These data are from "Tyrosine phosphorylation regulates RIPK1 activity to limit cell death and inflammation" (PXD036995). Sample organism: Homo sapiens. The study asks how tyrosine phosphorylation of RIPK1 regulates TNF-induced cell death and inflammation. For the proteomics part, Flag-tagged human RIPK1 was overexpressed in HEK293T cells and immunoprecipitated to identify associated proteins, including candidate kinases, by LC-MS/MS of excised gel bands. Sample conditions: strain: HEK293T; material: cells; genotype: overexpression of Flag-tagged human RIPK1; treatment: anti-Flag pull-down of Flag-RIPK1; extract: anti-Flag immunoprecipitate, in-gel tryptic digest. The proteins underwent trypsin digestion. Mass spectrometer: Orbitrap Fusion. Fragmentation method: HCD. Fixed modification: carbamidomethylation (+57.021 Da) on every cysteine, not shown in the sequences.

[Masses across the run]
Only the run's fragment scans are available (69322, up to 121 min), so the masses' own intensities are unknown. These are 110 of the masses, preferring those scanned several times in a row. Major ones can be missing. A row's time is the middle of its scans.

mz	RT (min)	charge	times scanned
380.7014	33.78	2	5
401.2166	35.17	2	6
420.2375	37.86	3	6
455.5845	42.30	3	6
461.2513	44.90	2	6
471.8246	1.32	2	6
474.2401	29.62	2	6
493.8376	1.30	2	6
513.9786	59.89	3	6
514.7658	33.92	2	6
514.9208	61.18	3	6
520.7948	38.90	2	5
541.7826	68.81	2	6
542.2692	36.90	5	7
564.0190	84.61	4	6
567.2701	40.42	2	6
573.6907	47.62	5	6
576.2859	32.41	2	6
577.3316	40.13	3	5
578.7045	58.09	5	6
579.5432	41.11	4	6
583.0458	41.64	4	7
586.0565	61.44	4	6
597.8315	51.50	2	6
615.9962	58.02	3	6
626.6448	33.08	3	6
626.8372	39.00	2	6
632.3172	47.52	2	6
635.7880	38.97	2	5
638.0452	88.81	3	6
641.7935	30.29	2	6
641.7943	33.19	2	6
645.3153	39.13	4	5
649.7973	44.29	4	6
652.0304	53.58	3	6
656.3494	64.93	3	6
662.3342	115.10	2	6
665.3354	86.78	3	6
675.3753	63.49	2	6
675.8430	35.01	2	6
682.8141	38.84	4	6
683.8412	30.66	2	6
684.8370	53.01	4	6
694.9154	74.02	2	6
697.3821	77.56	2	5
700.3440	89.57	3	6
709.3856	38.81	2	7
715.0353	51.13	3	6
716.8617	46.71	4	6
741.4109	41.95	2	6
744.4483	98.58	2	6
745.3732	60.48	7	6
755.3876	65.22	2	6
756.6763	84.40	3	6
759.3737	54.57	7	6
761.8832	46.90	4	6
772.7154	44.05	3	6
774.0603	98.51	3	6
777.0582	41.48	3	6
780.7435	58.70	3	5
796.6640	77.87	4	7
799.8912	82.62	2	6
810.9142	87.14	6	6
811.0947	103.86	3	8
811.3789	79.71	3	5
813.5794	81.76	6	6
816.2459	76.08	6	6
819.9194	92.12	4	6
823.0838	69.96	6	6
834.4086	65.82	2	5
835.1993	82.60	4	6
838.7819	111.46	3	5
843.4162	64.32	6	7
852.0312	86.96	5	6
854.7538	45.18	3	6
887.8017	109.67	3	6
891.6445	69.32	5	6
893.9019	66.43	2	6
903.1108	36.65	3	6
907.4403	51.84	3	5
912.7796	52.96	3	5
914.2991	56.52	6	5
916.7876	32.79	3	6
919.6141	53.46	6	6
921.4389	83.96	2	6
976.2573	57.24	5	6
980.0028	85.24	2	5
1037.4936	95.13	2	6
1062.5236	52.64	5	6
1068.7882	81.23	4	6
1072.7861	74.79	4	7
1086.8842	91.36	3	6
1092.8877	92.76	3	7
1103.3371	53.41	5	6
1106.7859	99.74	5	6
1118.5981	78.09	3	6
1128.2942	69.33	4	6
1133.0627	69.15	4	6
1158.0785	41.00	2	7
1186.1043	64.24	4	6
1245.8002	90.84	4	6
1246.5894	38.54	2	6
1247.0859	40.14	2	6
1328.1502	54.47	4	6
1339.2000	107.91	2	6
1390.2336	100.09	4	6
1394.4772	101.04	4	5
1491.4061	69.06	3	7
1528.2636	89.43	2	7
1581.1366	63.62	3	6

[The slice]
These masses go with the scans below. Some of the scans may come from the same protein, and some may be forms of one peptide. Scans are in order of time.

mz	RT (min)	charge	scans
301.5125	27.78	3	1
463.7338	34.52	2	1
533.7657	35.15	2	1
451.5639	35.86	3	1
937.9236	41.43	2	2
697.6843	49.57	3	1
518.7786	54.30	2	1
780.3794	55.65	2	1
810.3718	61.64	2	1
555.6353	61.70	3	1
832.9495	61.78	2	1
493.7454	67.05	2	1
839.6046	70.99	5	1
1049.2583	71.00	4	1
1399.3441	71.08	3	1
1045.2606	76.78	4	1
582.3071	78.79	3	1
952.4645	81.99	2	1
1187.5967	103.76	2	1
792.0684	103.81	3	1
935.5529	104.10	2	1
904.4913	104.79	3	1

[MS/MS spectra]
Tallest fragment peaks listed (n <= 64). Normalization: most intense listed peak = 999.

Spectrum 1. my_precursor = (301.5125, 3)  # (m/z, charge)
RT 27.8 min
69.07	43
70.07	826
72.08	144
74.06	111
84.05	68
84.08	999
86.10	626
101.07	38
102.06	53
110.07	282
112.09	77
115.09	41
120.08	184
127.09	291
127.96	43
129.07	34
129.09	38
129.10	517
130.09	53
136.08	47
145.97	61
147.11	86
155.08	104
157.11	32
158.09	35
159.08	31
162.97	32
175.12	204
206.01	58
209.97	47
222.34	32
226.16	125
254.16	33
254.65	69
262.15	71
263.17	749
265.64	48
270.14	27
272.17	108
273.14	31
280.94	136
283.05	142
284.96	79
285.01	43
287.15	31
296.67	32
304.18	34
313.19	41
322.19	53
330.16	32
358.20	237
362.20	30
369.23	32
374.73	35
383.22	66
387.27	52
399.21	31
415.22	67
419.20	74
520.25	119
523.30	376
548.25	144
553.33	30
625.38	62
Candidates, best first:
1. GPPKPGPPR, probability 0.95
From: E3 ubiquitin-protein ligase RNF31 (RNF31, Q96EP0)
Labelled peaks: y1 175.12; y2 272.17; y3 369.23; y5 523.30; y5++ 262.15; y7++ 374.73; b2 155.08; y1-H2O 157.11; y1-NH3 158.09; y2-H2O 254.16; a2 127.09; immonium P 70.07; immonium K-NH3 84.08; immonium R-NH3 112.09

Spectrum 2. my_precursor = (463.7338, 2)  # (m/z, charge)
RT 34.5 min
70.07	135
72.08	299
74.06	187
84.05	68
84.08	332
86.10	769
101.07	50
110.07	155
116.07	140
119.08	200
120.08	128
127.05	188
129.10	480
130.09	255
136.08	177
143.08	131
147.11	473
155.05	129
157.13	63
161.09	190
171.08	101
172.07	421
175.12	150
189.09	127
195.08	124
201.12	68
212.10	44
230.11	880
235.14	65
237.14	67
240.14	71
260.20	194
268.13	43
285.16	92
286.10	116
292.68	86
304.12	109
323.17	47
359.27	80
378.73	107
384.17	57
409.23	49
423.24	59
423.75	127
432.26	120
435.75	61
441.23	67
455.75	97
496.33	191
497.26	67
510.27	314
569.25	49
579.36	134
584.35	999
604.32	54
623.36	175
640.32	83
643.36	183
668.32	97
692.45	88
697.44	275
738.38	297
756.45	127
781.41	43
Candidates, best first:
1. STDISTFR, probability 0.99
From: GH3 domain-containing protein (GHDC, Q8N2G8)
Labelled peaks: y1 175.12; y3 423.24; y4 510.27; y5 623.36; y6 738.38; b2 189.09; b3 304.12; b2-H2O 171.08; b3-H2O 286.10; a2 161.09; immonium T 74.06; immonium L/I 86.10; immonium F 120.08
Probably mixed in: GNLM[+15.9949]HVLK [z=2] - y1 147.11; b2 172.07; y2 260.20; b3 285.16; y3 359.27; y4 496.33; b5 569.25; y5 643.36; b6 668.32; y6 756.45; b7 781.41

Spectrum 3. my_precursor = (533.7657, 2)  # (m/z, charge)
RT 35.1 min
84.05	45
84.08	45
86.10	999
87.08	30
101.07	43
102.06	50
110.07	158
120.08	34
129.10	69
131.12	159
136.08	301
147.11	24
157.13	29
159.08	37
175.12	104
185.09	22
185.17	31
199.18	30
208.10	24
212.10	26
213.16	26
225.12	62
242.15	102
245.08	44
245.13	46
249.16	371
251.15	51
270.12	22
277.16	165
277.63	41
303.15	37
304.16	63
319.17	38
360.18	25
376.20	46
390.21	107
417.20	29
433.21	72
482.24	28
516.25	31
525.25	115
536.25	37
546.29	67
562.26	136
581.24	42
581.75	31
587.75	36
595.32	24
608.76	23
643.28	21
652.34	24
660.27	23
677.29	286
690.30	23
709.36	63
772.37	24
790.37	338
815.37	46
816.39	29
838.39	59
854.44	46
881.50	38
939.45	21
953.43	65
Candidates, best first:
1. IYLN[+0.9840]GDGTGR, probability 0.99
From: TNF receptor-associated factor 2 (TRAF2, Q12933)
Labelled peaks: y1 175.12; y4 390.21; y6 562.26; y7 677.29; y8 790.37; y9 953.43; b2 277.16; y8-H2O 772.37; a2 249.16; prec-NH3++ 525.25; int(GT) 159.08; immonium L/I 86.10; immonium Y 136.08

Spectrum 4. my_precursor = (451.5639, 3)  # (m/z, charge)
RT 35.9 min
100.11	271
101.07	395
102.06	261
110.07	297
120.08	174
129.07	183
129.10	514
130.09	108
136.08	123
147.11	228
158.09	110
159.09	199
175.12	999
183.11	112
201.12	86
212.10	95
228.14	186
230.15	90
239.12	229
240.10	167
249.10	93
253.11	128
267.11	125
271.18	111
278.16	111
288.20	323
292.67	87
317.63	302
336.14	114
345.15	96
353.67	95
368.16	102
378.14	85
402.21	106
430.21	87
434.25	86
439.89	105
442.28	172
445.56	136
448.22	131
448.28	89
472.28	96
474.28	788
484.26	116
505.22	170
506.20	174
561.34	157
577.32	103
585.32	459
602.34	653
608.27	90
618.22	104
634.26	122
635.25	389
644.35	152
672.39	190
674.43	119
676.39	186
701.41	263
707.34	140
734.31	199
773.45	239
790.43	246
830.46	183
Candidates, best first:
1. QQEHEVQWLR, probability 0.99
From: TNF receptor-associated factor 2 (TRAF2, Q12933)
Labelled peaks: y1 175.12; y2 288.20; y3 474.28; y4 602.34; y5 701.41; y6 830.46; y7++ 484.26; y1-NH3 158.09; y2-NH3 271.18; y4-NH3 585.32; b2-H2O 239.12; b2-NH3 240.10; b3-H2O 368.16; b4-H2O 505.22; b4-NH3 506.20; b4-H2O++ 253.11; b5-H2O 634.26; b5-NH3 635.25; b5-H2O++ 317.63; b6-NH3 734.31; a1 101.07; prec-H2O+++ 445.56; int(VQ) 228.14; int(EH-H2O) 249.10; int(EH) 267.11; immonium E 102.06; immonium H 110.07; immonium W 159.09

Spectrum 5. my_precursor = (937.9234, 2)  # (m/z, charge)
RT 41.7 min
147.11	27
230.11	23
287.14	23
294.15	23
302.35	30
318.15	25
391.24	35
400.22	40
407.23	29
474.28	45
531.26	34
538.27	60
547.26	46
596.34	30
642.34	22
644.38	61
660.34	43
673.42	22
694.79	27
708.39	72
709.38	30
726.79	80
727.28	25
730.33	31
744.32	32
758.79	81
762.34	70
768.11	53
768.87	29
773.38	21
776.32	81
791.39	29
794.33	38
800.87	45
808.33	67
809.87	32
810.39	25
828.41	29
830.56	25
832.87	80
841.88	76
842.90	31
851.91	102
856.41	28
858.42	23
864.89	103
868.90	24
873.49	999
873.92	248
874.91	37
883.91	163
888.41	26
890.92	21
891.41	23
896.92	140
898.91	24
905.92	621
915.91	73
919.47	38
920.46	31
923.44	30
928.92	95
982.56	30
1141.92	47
Candidates, best first: unidentified

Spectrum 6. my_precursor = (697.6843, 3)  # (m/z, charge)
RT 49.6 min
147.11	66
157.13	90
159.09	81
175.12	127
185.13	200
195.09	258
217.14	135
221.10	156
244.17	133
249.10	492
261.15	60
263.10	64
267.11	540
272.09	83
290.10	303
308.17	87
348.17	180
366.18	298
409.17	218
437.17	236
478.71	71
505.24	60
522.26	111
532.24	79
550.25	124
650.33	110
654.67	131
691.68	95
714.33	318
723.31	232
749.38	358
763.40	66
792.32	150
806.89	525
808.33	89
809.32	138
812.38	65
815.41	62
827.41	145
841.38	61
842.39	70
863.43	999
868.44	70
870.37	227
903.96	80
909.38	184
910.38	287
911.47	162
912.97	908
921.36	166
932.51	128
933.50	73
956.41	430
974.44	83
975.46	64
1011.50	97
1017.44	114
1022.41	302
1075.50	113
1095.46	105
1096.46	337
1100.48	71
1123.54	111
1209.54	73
Candidates, best first:
1. EHVIDAFRPDVTSSSFQR, probability 0.90
From: TNF receptor-associated factor 2 (TRAF2, Q12933)
Labelled peaks: y1 175.12; y8 911.47; y10 1123.54; y13++ 749.38; y14++ 806.89; y15++ 863.43; y16++ 912.97; y17+++ 654.67; b2 267.11; b3 366.18; y9-NH3++ 505.24; y16-H2O++ 903.96; b2-H2O 249.10; b3-H2O 348.17; prec-H2O+++ 691.68; int(SSSF) 409.17

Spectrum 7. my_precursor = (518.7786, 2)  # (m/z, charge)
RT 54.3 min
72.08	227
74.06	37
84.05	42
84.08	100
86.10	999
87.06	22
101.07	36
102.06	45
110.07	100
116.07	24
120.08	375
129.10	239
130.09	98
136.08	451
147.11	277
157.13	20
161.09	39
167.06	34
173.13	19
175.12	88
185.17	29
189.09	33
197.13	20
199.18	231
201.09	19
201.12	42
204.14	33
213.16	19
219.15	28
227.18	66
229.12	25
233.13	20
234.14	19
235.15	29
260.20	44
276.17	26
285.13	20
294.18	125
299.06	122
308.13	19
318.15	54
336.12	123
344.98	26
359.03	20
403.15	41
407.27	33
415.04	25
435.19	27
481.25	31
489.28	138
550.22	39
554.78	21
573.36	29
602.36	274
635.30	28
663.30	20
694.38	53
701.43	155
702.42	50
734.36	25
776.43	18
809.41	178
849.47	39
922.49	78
Candidates, best first: no peptide assigned

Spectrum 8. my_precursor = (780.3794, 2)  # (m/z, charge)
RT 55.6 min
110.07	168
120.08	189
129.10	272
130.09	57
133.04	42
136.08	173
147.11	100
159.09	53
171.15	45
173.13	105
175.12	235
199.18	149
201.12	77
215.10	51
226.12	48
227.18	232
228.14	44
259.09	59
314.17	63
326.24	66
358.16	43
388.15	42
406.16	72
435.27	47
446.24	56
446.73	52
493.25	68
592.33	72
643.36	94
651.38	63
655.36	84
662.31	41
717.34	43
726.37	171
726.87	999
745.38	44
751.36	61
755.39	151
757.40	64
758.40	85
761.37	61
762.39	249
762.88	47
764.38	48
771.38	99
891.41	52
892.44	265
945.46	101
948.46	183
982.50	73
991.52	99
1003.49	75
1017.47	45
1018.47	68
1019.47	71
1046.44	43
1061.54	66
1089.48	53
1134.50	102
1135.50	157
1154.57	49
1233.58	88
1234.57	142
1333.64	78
Candidates, best first:
1. EEFYVHYVGFNR, probability 0.90
From: Histone acetyltransferase KAT8 (KAT8, Q9H7Z6)
Labelled peaks: y1 175.12; y4 493.25; y5 592.33; y6 755.39; y7 892.44; y7++ 446.73; y8 991.52; y9 1154.57; b2 259.09; b3 406.16; b3-H2O 388.15; immonium H 110.07; immonium F 120.08; immonium Y 136.08

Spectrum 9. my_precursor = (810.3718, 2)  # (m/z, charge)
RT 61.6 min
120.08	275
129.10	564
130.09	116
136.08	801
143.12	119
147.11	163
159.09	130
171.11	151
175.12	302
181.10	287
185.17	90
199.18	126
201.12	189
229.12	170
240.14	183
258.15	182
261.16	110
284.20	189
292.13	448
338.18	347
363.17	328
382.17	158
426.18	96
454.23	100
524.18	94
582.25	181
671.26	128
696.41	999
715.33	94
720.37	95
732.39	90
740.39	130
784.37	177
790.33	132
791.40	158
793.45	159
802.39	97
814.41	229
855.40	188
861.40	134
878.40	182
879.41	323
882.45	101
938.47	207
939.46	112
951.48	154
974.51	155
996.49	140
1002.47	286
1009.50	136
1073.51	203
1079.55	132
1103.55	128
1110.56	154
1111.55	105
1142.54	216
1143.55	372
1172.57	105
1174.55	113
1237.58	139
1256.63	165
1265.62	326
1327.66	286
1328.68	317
Candidates, best first:
1. LDGCTAFALM[+15.9949]YEGR, probability 0.99
From: Bifunctional 3'-phosphoadenosine 5'-phosphosulfate synthase 1 (PAPSS1, O43252)
Labelled peaks: y1 175.12; y6 784.37; y7 855.40; y8 1002.47; y9 1073.51; y10 1174.55; b2 229.12; y6-CH4SO 720.37; y8-CH4SO 938.47; y10-CH4SO 1110.56; a2 201.12; a3 258.15; immonium F 120.08; immonium Y 136.08

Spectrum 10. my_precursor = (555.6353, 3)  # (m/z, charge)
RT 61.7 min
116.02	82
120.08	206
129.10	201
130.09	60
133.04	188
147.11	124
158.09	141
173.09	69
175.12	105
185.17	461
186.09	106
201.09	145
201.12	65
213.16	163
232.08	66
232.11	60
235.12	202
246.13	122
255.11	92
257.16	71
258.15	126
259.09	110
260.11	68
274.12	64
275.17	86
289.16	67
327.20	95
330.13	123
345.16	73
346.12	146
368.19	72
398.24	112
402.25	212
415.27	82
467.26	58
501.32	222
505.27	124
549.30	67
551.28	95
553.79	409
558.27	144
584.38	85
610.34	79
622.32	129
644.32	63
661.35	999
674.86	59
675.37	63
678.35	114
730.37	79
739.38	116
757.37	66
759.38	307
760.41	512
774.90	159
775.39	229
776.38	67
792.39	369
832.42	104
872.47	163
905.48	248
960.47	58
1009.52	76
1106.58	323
Candidates, best first:
1. KTATFENIVCVLNR, probability 0.99
From: TNF receptor-associated factor 2 (TRAF2, Q12933)
Labelled peaks: y1 175.12; y2 289.16; y3 402.25; y4 501.32; y5 661.35; y6 760.41; b5 549.30; b6 678.35; b7 792.39; b8 905.48; y1-NH3 158.09; y5-NH3 644.32; immonium F 120.08; immonium C(cam) 133.04
Probably mixed in: LVNACLAEELPHIHAFEQK [z=4] - y1 147.11; b2 213.16; y2 275.17; b3 327.20; b4 398.24; y4 551.28; b5 558.27; y5 622.32; y6 759.38; y7 872.47; y8 1009.52; y9 1106.58

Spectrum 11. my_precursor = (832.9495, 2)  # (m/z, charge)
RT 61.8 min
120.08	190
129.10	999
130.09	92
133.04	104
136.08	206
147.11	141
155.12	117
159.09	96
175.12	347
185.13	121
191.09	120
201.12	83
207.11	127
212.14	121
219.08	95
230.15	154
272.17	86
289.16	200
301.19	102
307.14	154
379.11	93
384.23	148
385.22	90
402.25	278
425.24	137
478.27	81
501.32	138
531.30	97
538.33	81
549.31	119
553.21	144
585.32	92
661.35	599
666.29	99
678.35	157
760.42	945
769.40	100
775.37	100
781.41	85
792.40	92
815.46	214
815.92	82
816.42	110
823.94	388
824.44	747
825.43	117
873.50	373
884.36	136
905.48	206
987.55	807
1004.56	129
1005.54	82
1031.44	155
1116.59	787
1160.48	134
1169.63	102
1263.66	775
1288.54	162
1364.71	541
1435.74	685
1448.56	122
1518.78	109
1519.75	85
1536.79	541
The same neutral mass as scan 10, in a different charge state and at about the same time. Shared peaks include that scan's b6, b8, y1, y2, y3, y4, y5 and y6.
Candidates, best first:
1. KTATFENIVCVLNR, probability 0.99
From: TNF receptor-associated factor 2 (TRAF2, Q12933)
Labelled peaks: y1 175.12; y2 289.16; y3 402.25; y4 501.32; y5 661.35; y6 760.42; y7 873.50; y8 987.55; y9 1116.59; y11 1364.71; y12 1435.74; y13 1536.79; b2 230.15; b3 301.19; b5 549.31; b6 678.35; b8 905.48; b11 1263.66; y3-NH3 385.22; y13-H2O 1518.78; y13-NH3 1519.75; b2-H2O 212.14; b4-H2O 384.23; b5-H2O 531.30; b7-NH3 775.37; prec-H2O++ 823.94; prec-NH3++ 824.44; immonium F 120.08; immonium C(cam) 133.04

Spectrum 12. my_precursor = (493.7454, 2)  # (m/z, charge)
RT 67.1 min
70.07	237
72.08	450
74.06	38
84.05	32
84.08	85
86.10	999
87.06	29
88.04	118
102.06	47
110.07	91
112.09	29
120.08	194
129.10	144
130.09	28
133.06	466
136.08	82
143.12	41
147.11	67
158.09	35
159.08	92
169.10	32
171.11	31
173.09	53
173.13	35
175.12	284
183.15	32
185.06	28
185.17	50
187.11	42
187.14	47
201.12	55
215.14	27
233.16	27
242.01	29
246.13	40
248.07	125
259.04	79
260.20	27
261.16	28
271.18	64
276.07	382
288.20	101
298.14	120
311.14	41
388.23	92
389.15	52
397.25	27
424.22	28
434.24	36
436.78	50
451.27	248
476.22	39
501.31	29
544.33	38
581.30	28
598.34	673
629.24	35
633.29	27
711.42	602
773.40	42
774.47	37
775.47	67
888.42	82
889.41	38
Candidates, best first:
1. DCLFYLR, probability 0.99
From: E3 ubiquitin-protein ligase RNF31 (RNF31, Q96EP0)
Labelled peaks: y1 175.12; y2 288.20; y3 451.27; y4 598.34; y5 711.42; b2 276.07; b3 389.15; y1-NH3 158.09; y2-NH3 271.18; y3-NH3 434.24; a1 88.04; a2 248.07; int(LF-CO) 233.16; int(LF) 261.16; int(FY) 311.14; immonium L/I 86.10; immonium R-NH3 112.09; immonium F 120.08; immonium Y 136.08

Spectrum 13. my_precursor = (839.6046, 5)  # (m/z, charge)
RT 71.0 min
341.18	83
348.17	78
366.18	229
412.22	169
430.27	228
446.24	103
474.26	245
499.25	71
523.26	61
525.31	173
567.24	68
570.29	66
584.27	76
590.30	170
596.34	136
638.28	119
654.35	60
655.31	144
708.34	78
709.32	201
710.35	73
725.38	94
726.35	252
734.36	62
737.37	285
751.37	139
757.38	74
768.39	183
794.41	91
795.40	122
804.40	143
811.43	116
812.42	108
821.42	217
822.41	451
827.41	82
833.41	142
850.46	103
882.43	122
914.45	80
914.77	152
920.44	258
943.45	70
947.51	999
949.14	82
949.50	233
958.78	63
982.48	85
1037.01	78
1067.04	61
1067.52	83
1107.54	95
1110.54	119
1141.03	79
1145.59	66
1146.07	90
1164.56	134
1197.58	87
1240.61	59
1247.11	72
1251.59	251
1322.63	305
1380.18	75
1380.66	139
Candidates, best first:
1. EHVIDAFRPDVTSSSFQRPVNDM[+15.9949]NIASGCPLFCPVSK, probability 0.90
From: TNF receptor-associated factor 2 (TRAF2, Q12933)
Labelled peaks: y4 430.27; y5 590.30; y6 737.37; y7 850.46; y8 947.51; y8++ 474.26; y9 1107.54; y10 1164.56; y11 1251.59; y12 1322.63; b3 366.18; b13++ 734.36; b18++ 1037.01; b22+++ 833.41; b23+++ 882.43; b24+++ 920.44; b3-H2O 348.17; b22-H2O++ 1240.61

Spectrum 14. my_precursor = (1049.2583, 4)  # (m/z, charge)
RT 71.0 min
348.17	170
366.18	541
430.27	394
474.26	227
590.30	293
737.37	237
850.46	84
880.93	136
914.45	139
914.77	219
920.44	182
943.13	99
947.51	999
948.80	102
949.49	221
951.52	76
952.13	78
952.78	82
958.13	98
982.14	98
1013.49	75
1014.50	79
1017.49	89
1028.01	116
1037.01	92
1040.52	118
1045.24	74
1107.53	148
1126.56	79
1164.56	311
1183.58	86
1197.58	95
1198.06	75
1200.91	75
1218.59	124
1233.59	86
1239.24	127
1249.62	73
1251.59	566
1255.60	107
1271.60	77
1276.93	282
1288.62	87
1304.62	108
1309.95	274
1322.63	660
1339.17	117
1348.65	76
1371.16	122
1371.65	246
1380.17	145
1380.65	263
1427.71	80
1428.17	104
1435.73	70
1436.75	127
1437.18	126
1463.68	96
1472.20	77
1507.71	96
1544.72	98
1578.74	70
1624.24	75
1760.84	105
The same neutral mass as scan 13, in a different charge state and at about the same time. The peaks in common include scan 13's y6, y7, y8, y8++, y9, y10, y11 and y12.
Candidates, best first:
1. EHVIDAFRPDVTSSSFQRPVNDM[+15.9949]NIASGCPLFCPVSK, probability 0.90
From: TNF receptor-associated factor 2 (TRAF2, Q12933)
Labelled peaks: y4 430.27; y5 590.30; y6 737.37; y7 850.46; y8 947.51; y8++ 474.26; y9 1107.53; y10 1164.56; y11 1251.59; y12 1322.63; y13 1435.73; y27++ 1507.71; y32+++ 1200.91; y33+++ 1239.24; y34+++ 1276.93; y35+++ 1309.95; b3 366.18; b18++ 1037.01; b22++ 1249.62; b24++ 1380.17; b24+++ 920.44; b25+++ 958.13; b26++ 1472.20; b29++ 1624.24; b33+++ 1255.60; y11-H2O 1233.59; y12-H2O 1304.62; b3-H2O 348.17; b18-H2O++ 1028.01; b20-NH3++ 1126.56; b21-NH3++ 1183.58; b24-H2O++ 1371.16; b24-NH3++ 1371.65; b25-H2O++ 1427.71; b25-NH3++ 1428.17; b26-NH3++ 1463.68

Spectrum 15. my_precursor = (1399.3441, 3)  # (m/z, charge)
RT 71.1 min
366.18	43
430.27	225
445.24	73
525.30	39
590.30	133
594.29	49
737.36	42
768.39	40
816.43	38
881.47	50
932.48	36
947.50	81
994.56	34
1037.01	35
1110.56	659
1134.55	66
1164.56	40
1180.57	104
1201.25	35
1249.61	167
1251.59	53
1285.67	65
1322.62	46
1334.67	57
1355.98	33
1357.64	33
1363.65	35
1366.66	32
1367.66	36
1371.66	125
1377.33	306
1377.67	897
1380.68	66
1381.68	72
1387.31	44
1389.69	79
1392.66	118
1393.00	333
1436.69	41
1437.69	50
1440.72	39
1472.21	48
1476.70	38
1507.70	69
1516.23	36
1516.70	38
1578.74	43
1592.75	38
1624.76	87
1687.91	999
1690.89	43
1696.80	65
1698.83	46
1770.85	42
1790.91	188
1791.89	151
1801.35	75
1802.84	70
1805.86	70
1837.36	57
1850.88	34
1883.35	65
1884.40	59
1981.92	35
Candidates, best first:
1. EHVIDAFRPDVTSSSFQRPVNDM[+15.9949]NIASGCPLFCPVSK with an M+2 precursor, probability 0.85
From: TNF receptor-associated factor 2 (TRAF2, Q12933)
Labelled peaks: y4 430.27; y5 590.30; y6 737.36; y8 947.50; y10 1164.56; y11 1251.59; y12 1322.62; y15 1696.80; y27++ 1507.70; b3 366.18; b5 594.29; b10 1180.57; b12 1380.68; b18++ 1037.01; b22++ 1249.61; b25++ 1436.69; b26++ 1472.21; b32++ 1802.84; b12-NH3 1363.65; b15-NH3 1624.76; b16-H2O 1770.85; b24-NH3++ 1371.66; prec-CH4SO+++ 1377.33; prec-H2O+++ 1392.66; prec-NH3+++ 1393.00; prec-CH4SO+++ M+1 1377.67; b12 M+1 1381.68

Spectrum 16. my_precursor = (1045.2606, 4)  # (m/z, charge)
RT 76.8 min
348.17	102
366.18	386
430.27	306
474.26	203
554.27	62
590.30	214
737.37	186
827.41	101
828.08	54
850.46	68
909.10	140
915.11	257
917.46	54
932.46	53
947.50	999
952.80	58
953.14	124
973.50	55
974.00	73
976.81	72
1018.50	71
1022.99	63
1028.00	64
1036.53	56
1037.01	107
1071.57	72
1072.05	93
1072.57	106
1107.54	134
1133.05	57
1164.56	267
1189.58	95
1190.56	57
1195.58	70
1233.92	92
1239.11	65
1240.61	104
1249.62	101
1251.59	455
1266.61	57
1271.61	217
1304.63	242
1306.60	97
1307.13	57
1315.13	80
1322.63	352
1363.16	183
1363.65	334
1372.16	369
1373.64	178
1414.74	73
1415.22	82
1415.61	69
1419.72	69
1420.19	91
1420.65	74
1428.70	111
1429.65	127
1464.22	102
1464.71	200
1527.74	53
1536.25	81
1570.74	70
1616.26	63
Compared with scan 13, the neutral mass is about 15.97 Da lighter. Shared peaks include that scan's y6, y7, y8, y8++, y9, y10, y11 and y12. Shifted by that mass, divided by the ion's charge: that scan's b24+++ to 915.11.
Candidates, best first:
1. EHVIDAFRPDVTSSSFQRPVNDMNIASGCPLFCPVSK, probability 0.90
From: TNF receptor-associated factor 2 (TRAF2, Q12933)
Labelled peaks: y4 430.27; y5 590.30; y6 737.37; y7 850.46; y8 947.50; y8++ 474.26; y9 1107.54; y9++ 554.27; y10 1164.56; y11 1251.59; y12 1322.63; y21++ 1195.58; y33+++ 1233.92; y34+++ 1271.61; y35+++ 1304.63; b3 366.18; b18++ 1037.01; b22++ 1249.62; b23++ 1315.13; b24++ 1372.16; b24+++ 915.11; b25++ 1428.70; b25+++ 952.80; b26++ 1464.22; b28++ 1536.25; b29++ 1616.26; b3-H2O 348.17; b18-H2O++ 1028.00; b22-H2O++ 1240.61; b24-H2O++ 1363.16; b25-NH3++ 1420.19; b28-NH3++ 1527.74; b25+++ M+1 953.14; b24-H2O++ M+1 1363.65; b26++ M+1 1464.71

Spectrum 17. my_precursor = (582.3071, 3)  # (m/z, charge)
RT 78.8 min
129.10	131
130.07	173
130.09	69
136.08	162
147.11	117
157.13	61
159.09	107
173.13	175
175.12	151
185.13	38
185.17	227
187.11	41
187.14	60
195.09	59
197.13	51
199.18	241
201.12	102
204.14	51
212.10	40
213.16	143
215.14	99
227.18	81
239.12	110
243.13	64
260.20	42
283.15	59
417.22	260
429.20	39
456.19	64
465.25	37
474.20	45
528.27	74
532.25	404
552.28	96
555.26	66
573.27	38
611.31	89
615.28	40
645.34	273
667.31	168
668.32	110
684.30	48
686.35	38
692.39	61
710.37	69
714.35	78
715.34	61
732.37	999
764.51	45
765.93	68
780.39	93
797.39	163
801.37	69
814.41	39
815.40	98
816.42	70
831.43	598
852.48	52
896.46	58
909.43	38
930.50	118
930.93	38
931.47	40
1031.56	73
Candidates, best first:
1. VLEDAWTVVSLDNQR, probability 0.99
From: Methionine aminopeptidase 1D, mitochondrial (METAP1D, Q6UB28)
Labelled peaks: y1 175.12; y3 417.22; y4 532.25; y5 645.34; y6 732.37; y7 831.43; y8 930.50; y9 1031.56; b2 213.16; b5 528.27; b6 714.35; b7 815.40; y6-NH3 715.34; y7-NH3 814.41; b7-H2O 797.39; b8-H2O 896.46; a2 185.17; a6 686.35; int(TV-CO) 173.13; int(VS) 187.11; int(TV) 201.12; int(LE-CO) 215.14; int(LE) 243.13; int(LEDA) 429.20; int(DAWT) 474.20; immonium W 159.09

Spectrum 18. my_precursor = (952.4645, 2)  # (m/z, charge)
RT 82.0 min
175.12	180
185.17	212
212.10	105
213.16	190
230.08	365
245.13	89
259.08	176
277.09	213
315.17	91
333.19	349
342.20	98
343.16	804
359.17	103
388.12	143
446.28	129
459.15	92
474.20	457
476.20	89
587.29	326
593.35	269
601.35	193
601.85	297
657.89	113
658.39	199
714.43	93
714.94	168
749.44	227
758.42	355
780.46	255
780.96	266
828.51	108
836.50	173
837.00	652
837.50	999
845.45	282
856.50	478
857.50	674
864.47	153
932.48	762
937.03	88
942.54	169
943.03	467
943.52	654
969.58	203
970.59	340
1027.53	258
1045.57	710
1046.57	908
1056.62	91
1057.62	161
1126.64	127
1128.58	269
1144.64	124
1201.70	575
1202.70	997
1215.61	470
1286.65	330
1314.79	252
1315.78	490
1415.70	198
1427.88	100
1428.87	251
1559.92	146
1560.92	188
Candidates, best first:
1. VLEM[+15.9949]EASTYDGVFIWK, probability 0.99
From: TNF receptor-associated factor 2 (TRAF2, Q12933)
Labelled peaks: y2 333.19; y3 446.28; y4 593.35; y6 749.44; y7 864.47; y8 1027.53; y9 1128.58; y10 1215.61; y11 1286.65; y12 1415.70; b2 213.16; b3 342.20; a2 185.17

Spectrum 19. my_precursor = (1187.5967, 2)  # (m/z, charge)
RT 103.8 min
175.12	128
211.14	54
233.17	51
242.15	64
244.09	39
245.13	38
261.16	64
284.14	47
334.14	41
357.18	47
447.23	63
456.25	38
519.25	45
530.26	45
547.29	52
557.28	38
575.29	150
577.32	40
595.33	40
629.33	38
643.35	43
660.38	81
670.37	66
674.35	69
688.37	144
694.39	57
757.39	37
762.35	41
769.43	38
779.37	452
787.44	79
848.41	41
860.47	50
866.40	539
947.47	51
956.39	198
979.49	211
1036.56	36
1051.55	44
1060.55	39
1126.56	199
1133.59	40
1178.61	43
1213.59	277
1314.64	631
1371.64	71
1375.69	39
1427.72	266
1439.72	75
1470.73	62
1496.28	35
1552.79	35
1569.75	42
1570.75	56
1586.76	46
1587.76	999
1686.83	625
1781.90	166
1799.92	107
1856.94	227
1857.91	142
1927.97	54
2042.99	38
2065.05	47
Candidates, best first:
1. LFADAGLVCITSFISPYTQDR, probability 0.99
From: Bifunctional 3'-phosphoadenosine 5'-phosphosulfate synthase 1 (PAPSS1, O43252)
Labelled peaks: y1 175.12; y4 519.25; y6 779.37; y7 866.40; y8 979.49; y9 1126.56; y10 1213.59; y11 1314.64; y12 1427.72; y13 1587.76; y14 1686.83; y15 1799.92; y16 1856.94; y17 1927.97; y18 2042.99; b2 261.16; b4 447.23; b6 575.29; b7 688.37; b8 787.44; b9 947.47; b10 1060.55; y6-NH3 762.35; y13-H2O 1569.75; y13-NH3 1570.75; y15-H2O 1781.90; b6-H2O 557.28; b8-H2O 769.43; a2 233.17; a6 547.29; a7 660.38; int(AGL) 242.15; int(QD) 244.09; int(FAD) 334.14; int(DAGL) 357.18

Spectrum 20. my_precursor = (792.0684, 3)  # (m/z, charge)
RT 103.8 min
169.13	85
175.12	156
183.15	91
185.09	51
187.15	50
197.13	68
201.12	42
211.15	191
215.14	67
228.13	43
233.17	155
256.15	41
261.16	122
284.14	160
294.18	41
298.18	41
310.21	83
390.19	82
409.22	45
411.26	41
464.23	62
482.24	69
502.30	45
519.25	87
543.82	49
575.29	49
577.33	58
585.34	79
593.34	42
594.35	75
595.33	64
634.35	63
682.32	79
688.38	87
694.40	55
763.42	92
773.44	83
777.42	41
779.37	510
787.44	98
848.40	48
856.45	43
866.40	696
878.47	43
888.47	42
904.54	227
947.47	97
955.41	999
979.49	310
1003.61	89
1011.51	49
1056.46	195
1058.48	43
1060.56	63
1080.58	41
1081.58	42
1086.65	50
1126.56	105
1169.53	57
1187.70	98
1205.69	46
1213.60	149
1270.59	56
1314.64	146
Same neutral mass as scan 19, at another charge and at about the same time. Recurring here: scan 19's y1, y4, y6, y7, y8, y9, y10 and y11.
Candidates, best first:
1. LFADAGLVCITSFISPYTQDR, probability 0.99
From: Bifunctional 3'-phosphoadenosine 5'-phosphosulfate synthase 1 (PAPSS1, O43252)
Labelled peaks: y1 175.12; y4 519.25; y5 682.32; y6 779.37; y6++ 390.19; y7 866.40; y8 979.49; y9 1126.56; y10 1213.60; y11 1314.64; b2 261.16; b6 575.29; b7 688.38; b8 787.44; b9 947.47; b10 1060.56; y7-H2O 848.40; a2 233.17; int(SP) 185.09; int(IT-CO) 187.15; int(IT-H2O) 197.13; int(IS) 201.12; int(IT) 215.14; int(ISP) 298.18

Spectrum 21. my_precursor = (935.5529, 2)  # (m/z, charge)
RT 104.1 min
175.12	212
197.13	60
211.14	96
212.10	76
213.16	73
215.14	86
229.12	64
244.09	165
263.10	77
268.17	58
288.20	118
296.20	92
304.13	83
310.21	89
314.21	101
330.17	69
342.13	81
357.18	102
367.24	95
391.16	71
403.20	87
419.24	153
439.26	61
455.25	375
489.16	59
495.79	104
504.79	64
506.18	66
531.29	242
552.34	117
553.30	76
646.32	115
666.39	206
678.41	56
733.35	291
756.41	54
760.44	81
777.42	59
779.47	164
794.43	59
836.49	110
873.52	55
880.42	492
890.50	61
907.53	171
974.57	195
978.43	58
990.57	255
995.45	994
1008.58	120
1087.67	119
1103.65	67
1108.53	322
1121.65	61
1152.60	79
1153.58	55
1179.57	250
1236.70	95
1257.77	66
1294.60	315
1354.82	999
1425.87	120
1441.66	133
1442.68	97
Candidates, best first:
1. VLTMAPGLITLEIVPFR, probability 0.99
From: Bifunctional 3'-phosphoadenosine 5'-phosphosulfate synthase 1 (PAPSS1, O43252)
Labelled peaks: y1 175.12; y3 419.24; y6 760.44; y7 873.52; y8 974.57; y9 1087.67; y11 1257.77; y12 1354.82; y13 1425.87; b2 213.16; b3 314.21; b3-H2O 296.20; int(PGL) 268.17; int(TMA) 304.13; int(EIVP) 439.26
Probably mixed in: IPVIENLGATLDQFDAIDFSDNEIR [z=3] - b2 211.14; y2 288.20; b3 310.21; y4 531.29; y5 646.32; b6 666.39; y6 733.35; b7 779.47; b8 836.49; y7 880.42; b9 907.53; y8 995.45; b10 1008.58; y9 1108.53; y10 1179.57; y11 1294.60

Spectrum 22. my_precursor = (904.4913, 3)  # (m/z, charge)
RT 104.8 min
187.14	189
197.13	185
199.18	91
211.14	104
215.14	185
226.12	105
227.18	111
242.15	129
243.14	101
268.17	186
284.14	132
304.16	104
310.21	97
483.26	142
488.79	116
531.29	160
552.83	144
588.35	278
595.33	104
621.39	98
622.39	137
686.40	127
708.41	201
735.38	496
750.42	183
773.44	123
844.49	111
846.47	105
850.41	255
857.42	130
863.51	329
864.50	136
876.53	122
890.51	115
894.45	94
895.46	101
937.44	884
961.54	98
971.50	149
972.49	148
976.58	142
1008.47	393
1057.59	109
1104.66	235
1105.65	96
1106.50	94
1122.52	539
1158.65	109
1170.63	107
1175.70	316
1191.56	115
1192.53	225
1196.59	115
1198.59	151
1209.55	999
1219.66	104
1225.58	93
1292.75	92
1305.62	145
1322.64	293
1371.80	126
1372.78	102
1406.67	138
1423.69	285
Candidates, best first:
1. TLGPNPGLILQALTLSNASDGFNLER, probability 0.99
From: Endoribonuclease Dicer (DICER1, Q9UPY3)
Labelled peaks: y2 304.16; y4 531.29; y6 735.38; y7 850.41; y8 937.44; y9 1008.47; y10 1122.52; y11 1209.55; y12 1322.64; y13 1423.69; b2 215.14; b5 483.26; b8 750.42; b9 863.51; y11-NH3 1192.53; y12-NH3 1305.62; y13-NH3 1406.67; b2-H2O 197.13; b9-NH3 846.47; b12-NH3 1158.65; b14-H2O 1371.80; b14-NH3 1372.78; a2 187.14; int(LI-CO) 199.18; int(LI) 227.18; int(LQ) 242.15; int(LE) 243.14; int(LGP) 268.17; int(PGLILQ) 622.39

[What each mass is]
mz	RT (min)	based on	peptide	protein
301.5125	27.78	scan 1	GPPKPGPPR	RNF31
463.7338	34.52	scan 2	STDISTFR	GHDC
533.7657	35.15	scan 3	IYLN[+0.9840]GDGTGR	TRAF2
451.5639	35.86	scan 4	QQEHEVQWLR	TRAF2
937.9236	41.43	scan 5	unassigned	-
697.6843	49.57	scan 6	EHVIDAFRPDVTSSSFQR	TRAF2
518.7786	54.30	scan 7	unassigned	-
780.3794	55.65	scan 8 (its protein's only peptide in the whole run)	EEFYVHYVGFNR	KAT8 (rests on one peptide)
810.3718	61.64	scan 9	LDGCTAFALM[+15.9949]YEGR	PAPSS1
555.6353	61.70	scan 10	KTATFENIVCVLNR	TRAF2
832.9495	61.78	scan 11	KTATFENIVCVLNR	TRAF2
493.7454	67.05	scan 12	DCLFYLR	RNF31
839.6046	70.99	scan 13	EHVIDAFRPDVTSSSFQRPVNDM[+15.9949]NIASGCPLFCPVSK	TRAF2
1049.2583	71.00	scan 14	EHVIDAFRPDVTSSSFQRPVNDM[+15.9949]NIASGCPLFCPVSK	TRAF2
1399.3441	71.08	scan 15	EHVIDAFRPDVTSSSFQRPVNDM[+15.9949]NIASGCPLFCPVSK with an M+2 precursor	TRAF2
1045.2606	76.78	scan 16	EHVIDAFRPDVTSSSFQRPVNDMNIASGCPLFCPVSK	TRAF2
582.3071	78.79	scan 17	VLEDAWTVVSLDNQR	METAP1D
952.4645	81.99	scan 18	VLEM[+15.9949]EASTYDGVFIWK	TRAF2
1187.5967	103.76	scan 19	LFADAGLVCITSFISPYTQDR	PAPSS1
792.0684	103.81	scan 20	LFADAGLVCITSFISPYTQDR	PAPSS1
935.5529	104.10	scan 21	VLTMAPGLITLEIVPFR	PAPSS1
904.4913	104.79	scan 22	TLGPNPGLILQALTLSNASDGFNLER	DICER1

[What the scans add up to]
- Scans 1 and 12: 2 peptides of E3 ubiquitin-protein ligase RNF31 (RNF31, Q96EP0). These scans cover residues 455-463 and 929-935 of its 1072 residues.
- Scans 3, 4, 6, 10, 11, 13, 14, 15, 16 and 18: 6 peptides of TNF receptor-associated factor 2 (TRAF2, Q12933). These scans cover residues 232-241, 278-291, 342-357, 394-403 and 441-477 of its 501 residues.
- Scans 9, 19, 20 and 21: 3 peptides of Bifunctional 3'-phosphoadenosine 5'-phosphosulfate synthase 1 (PAPSS1, O43252). These scans cover residues 119-139, 320-333 and 545-561 of its 624 residues.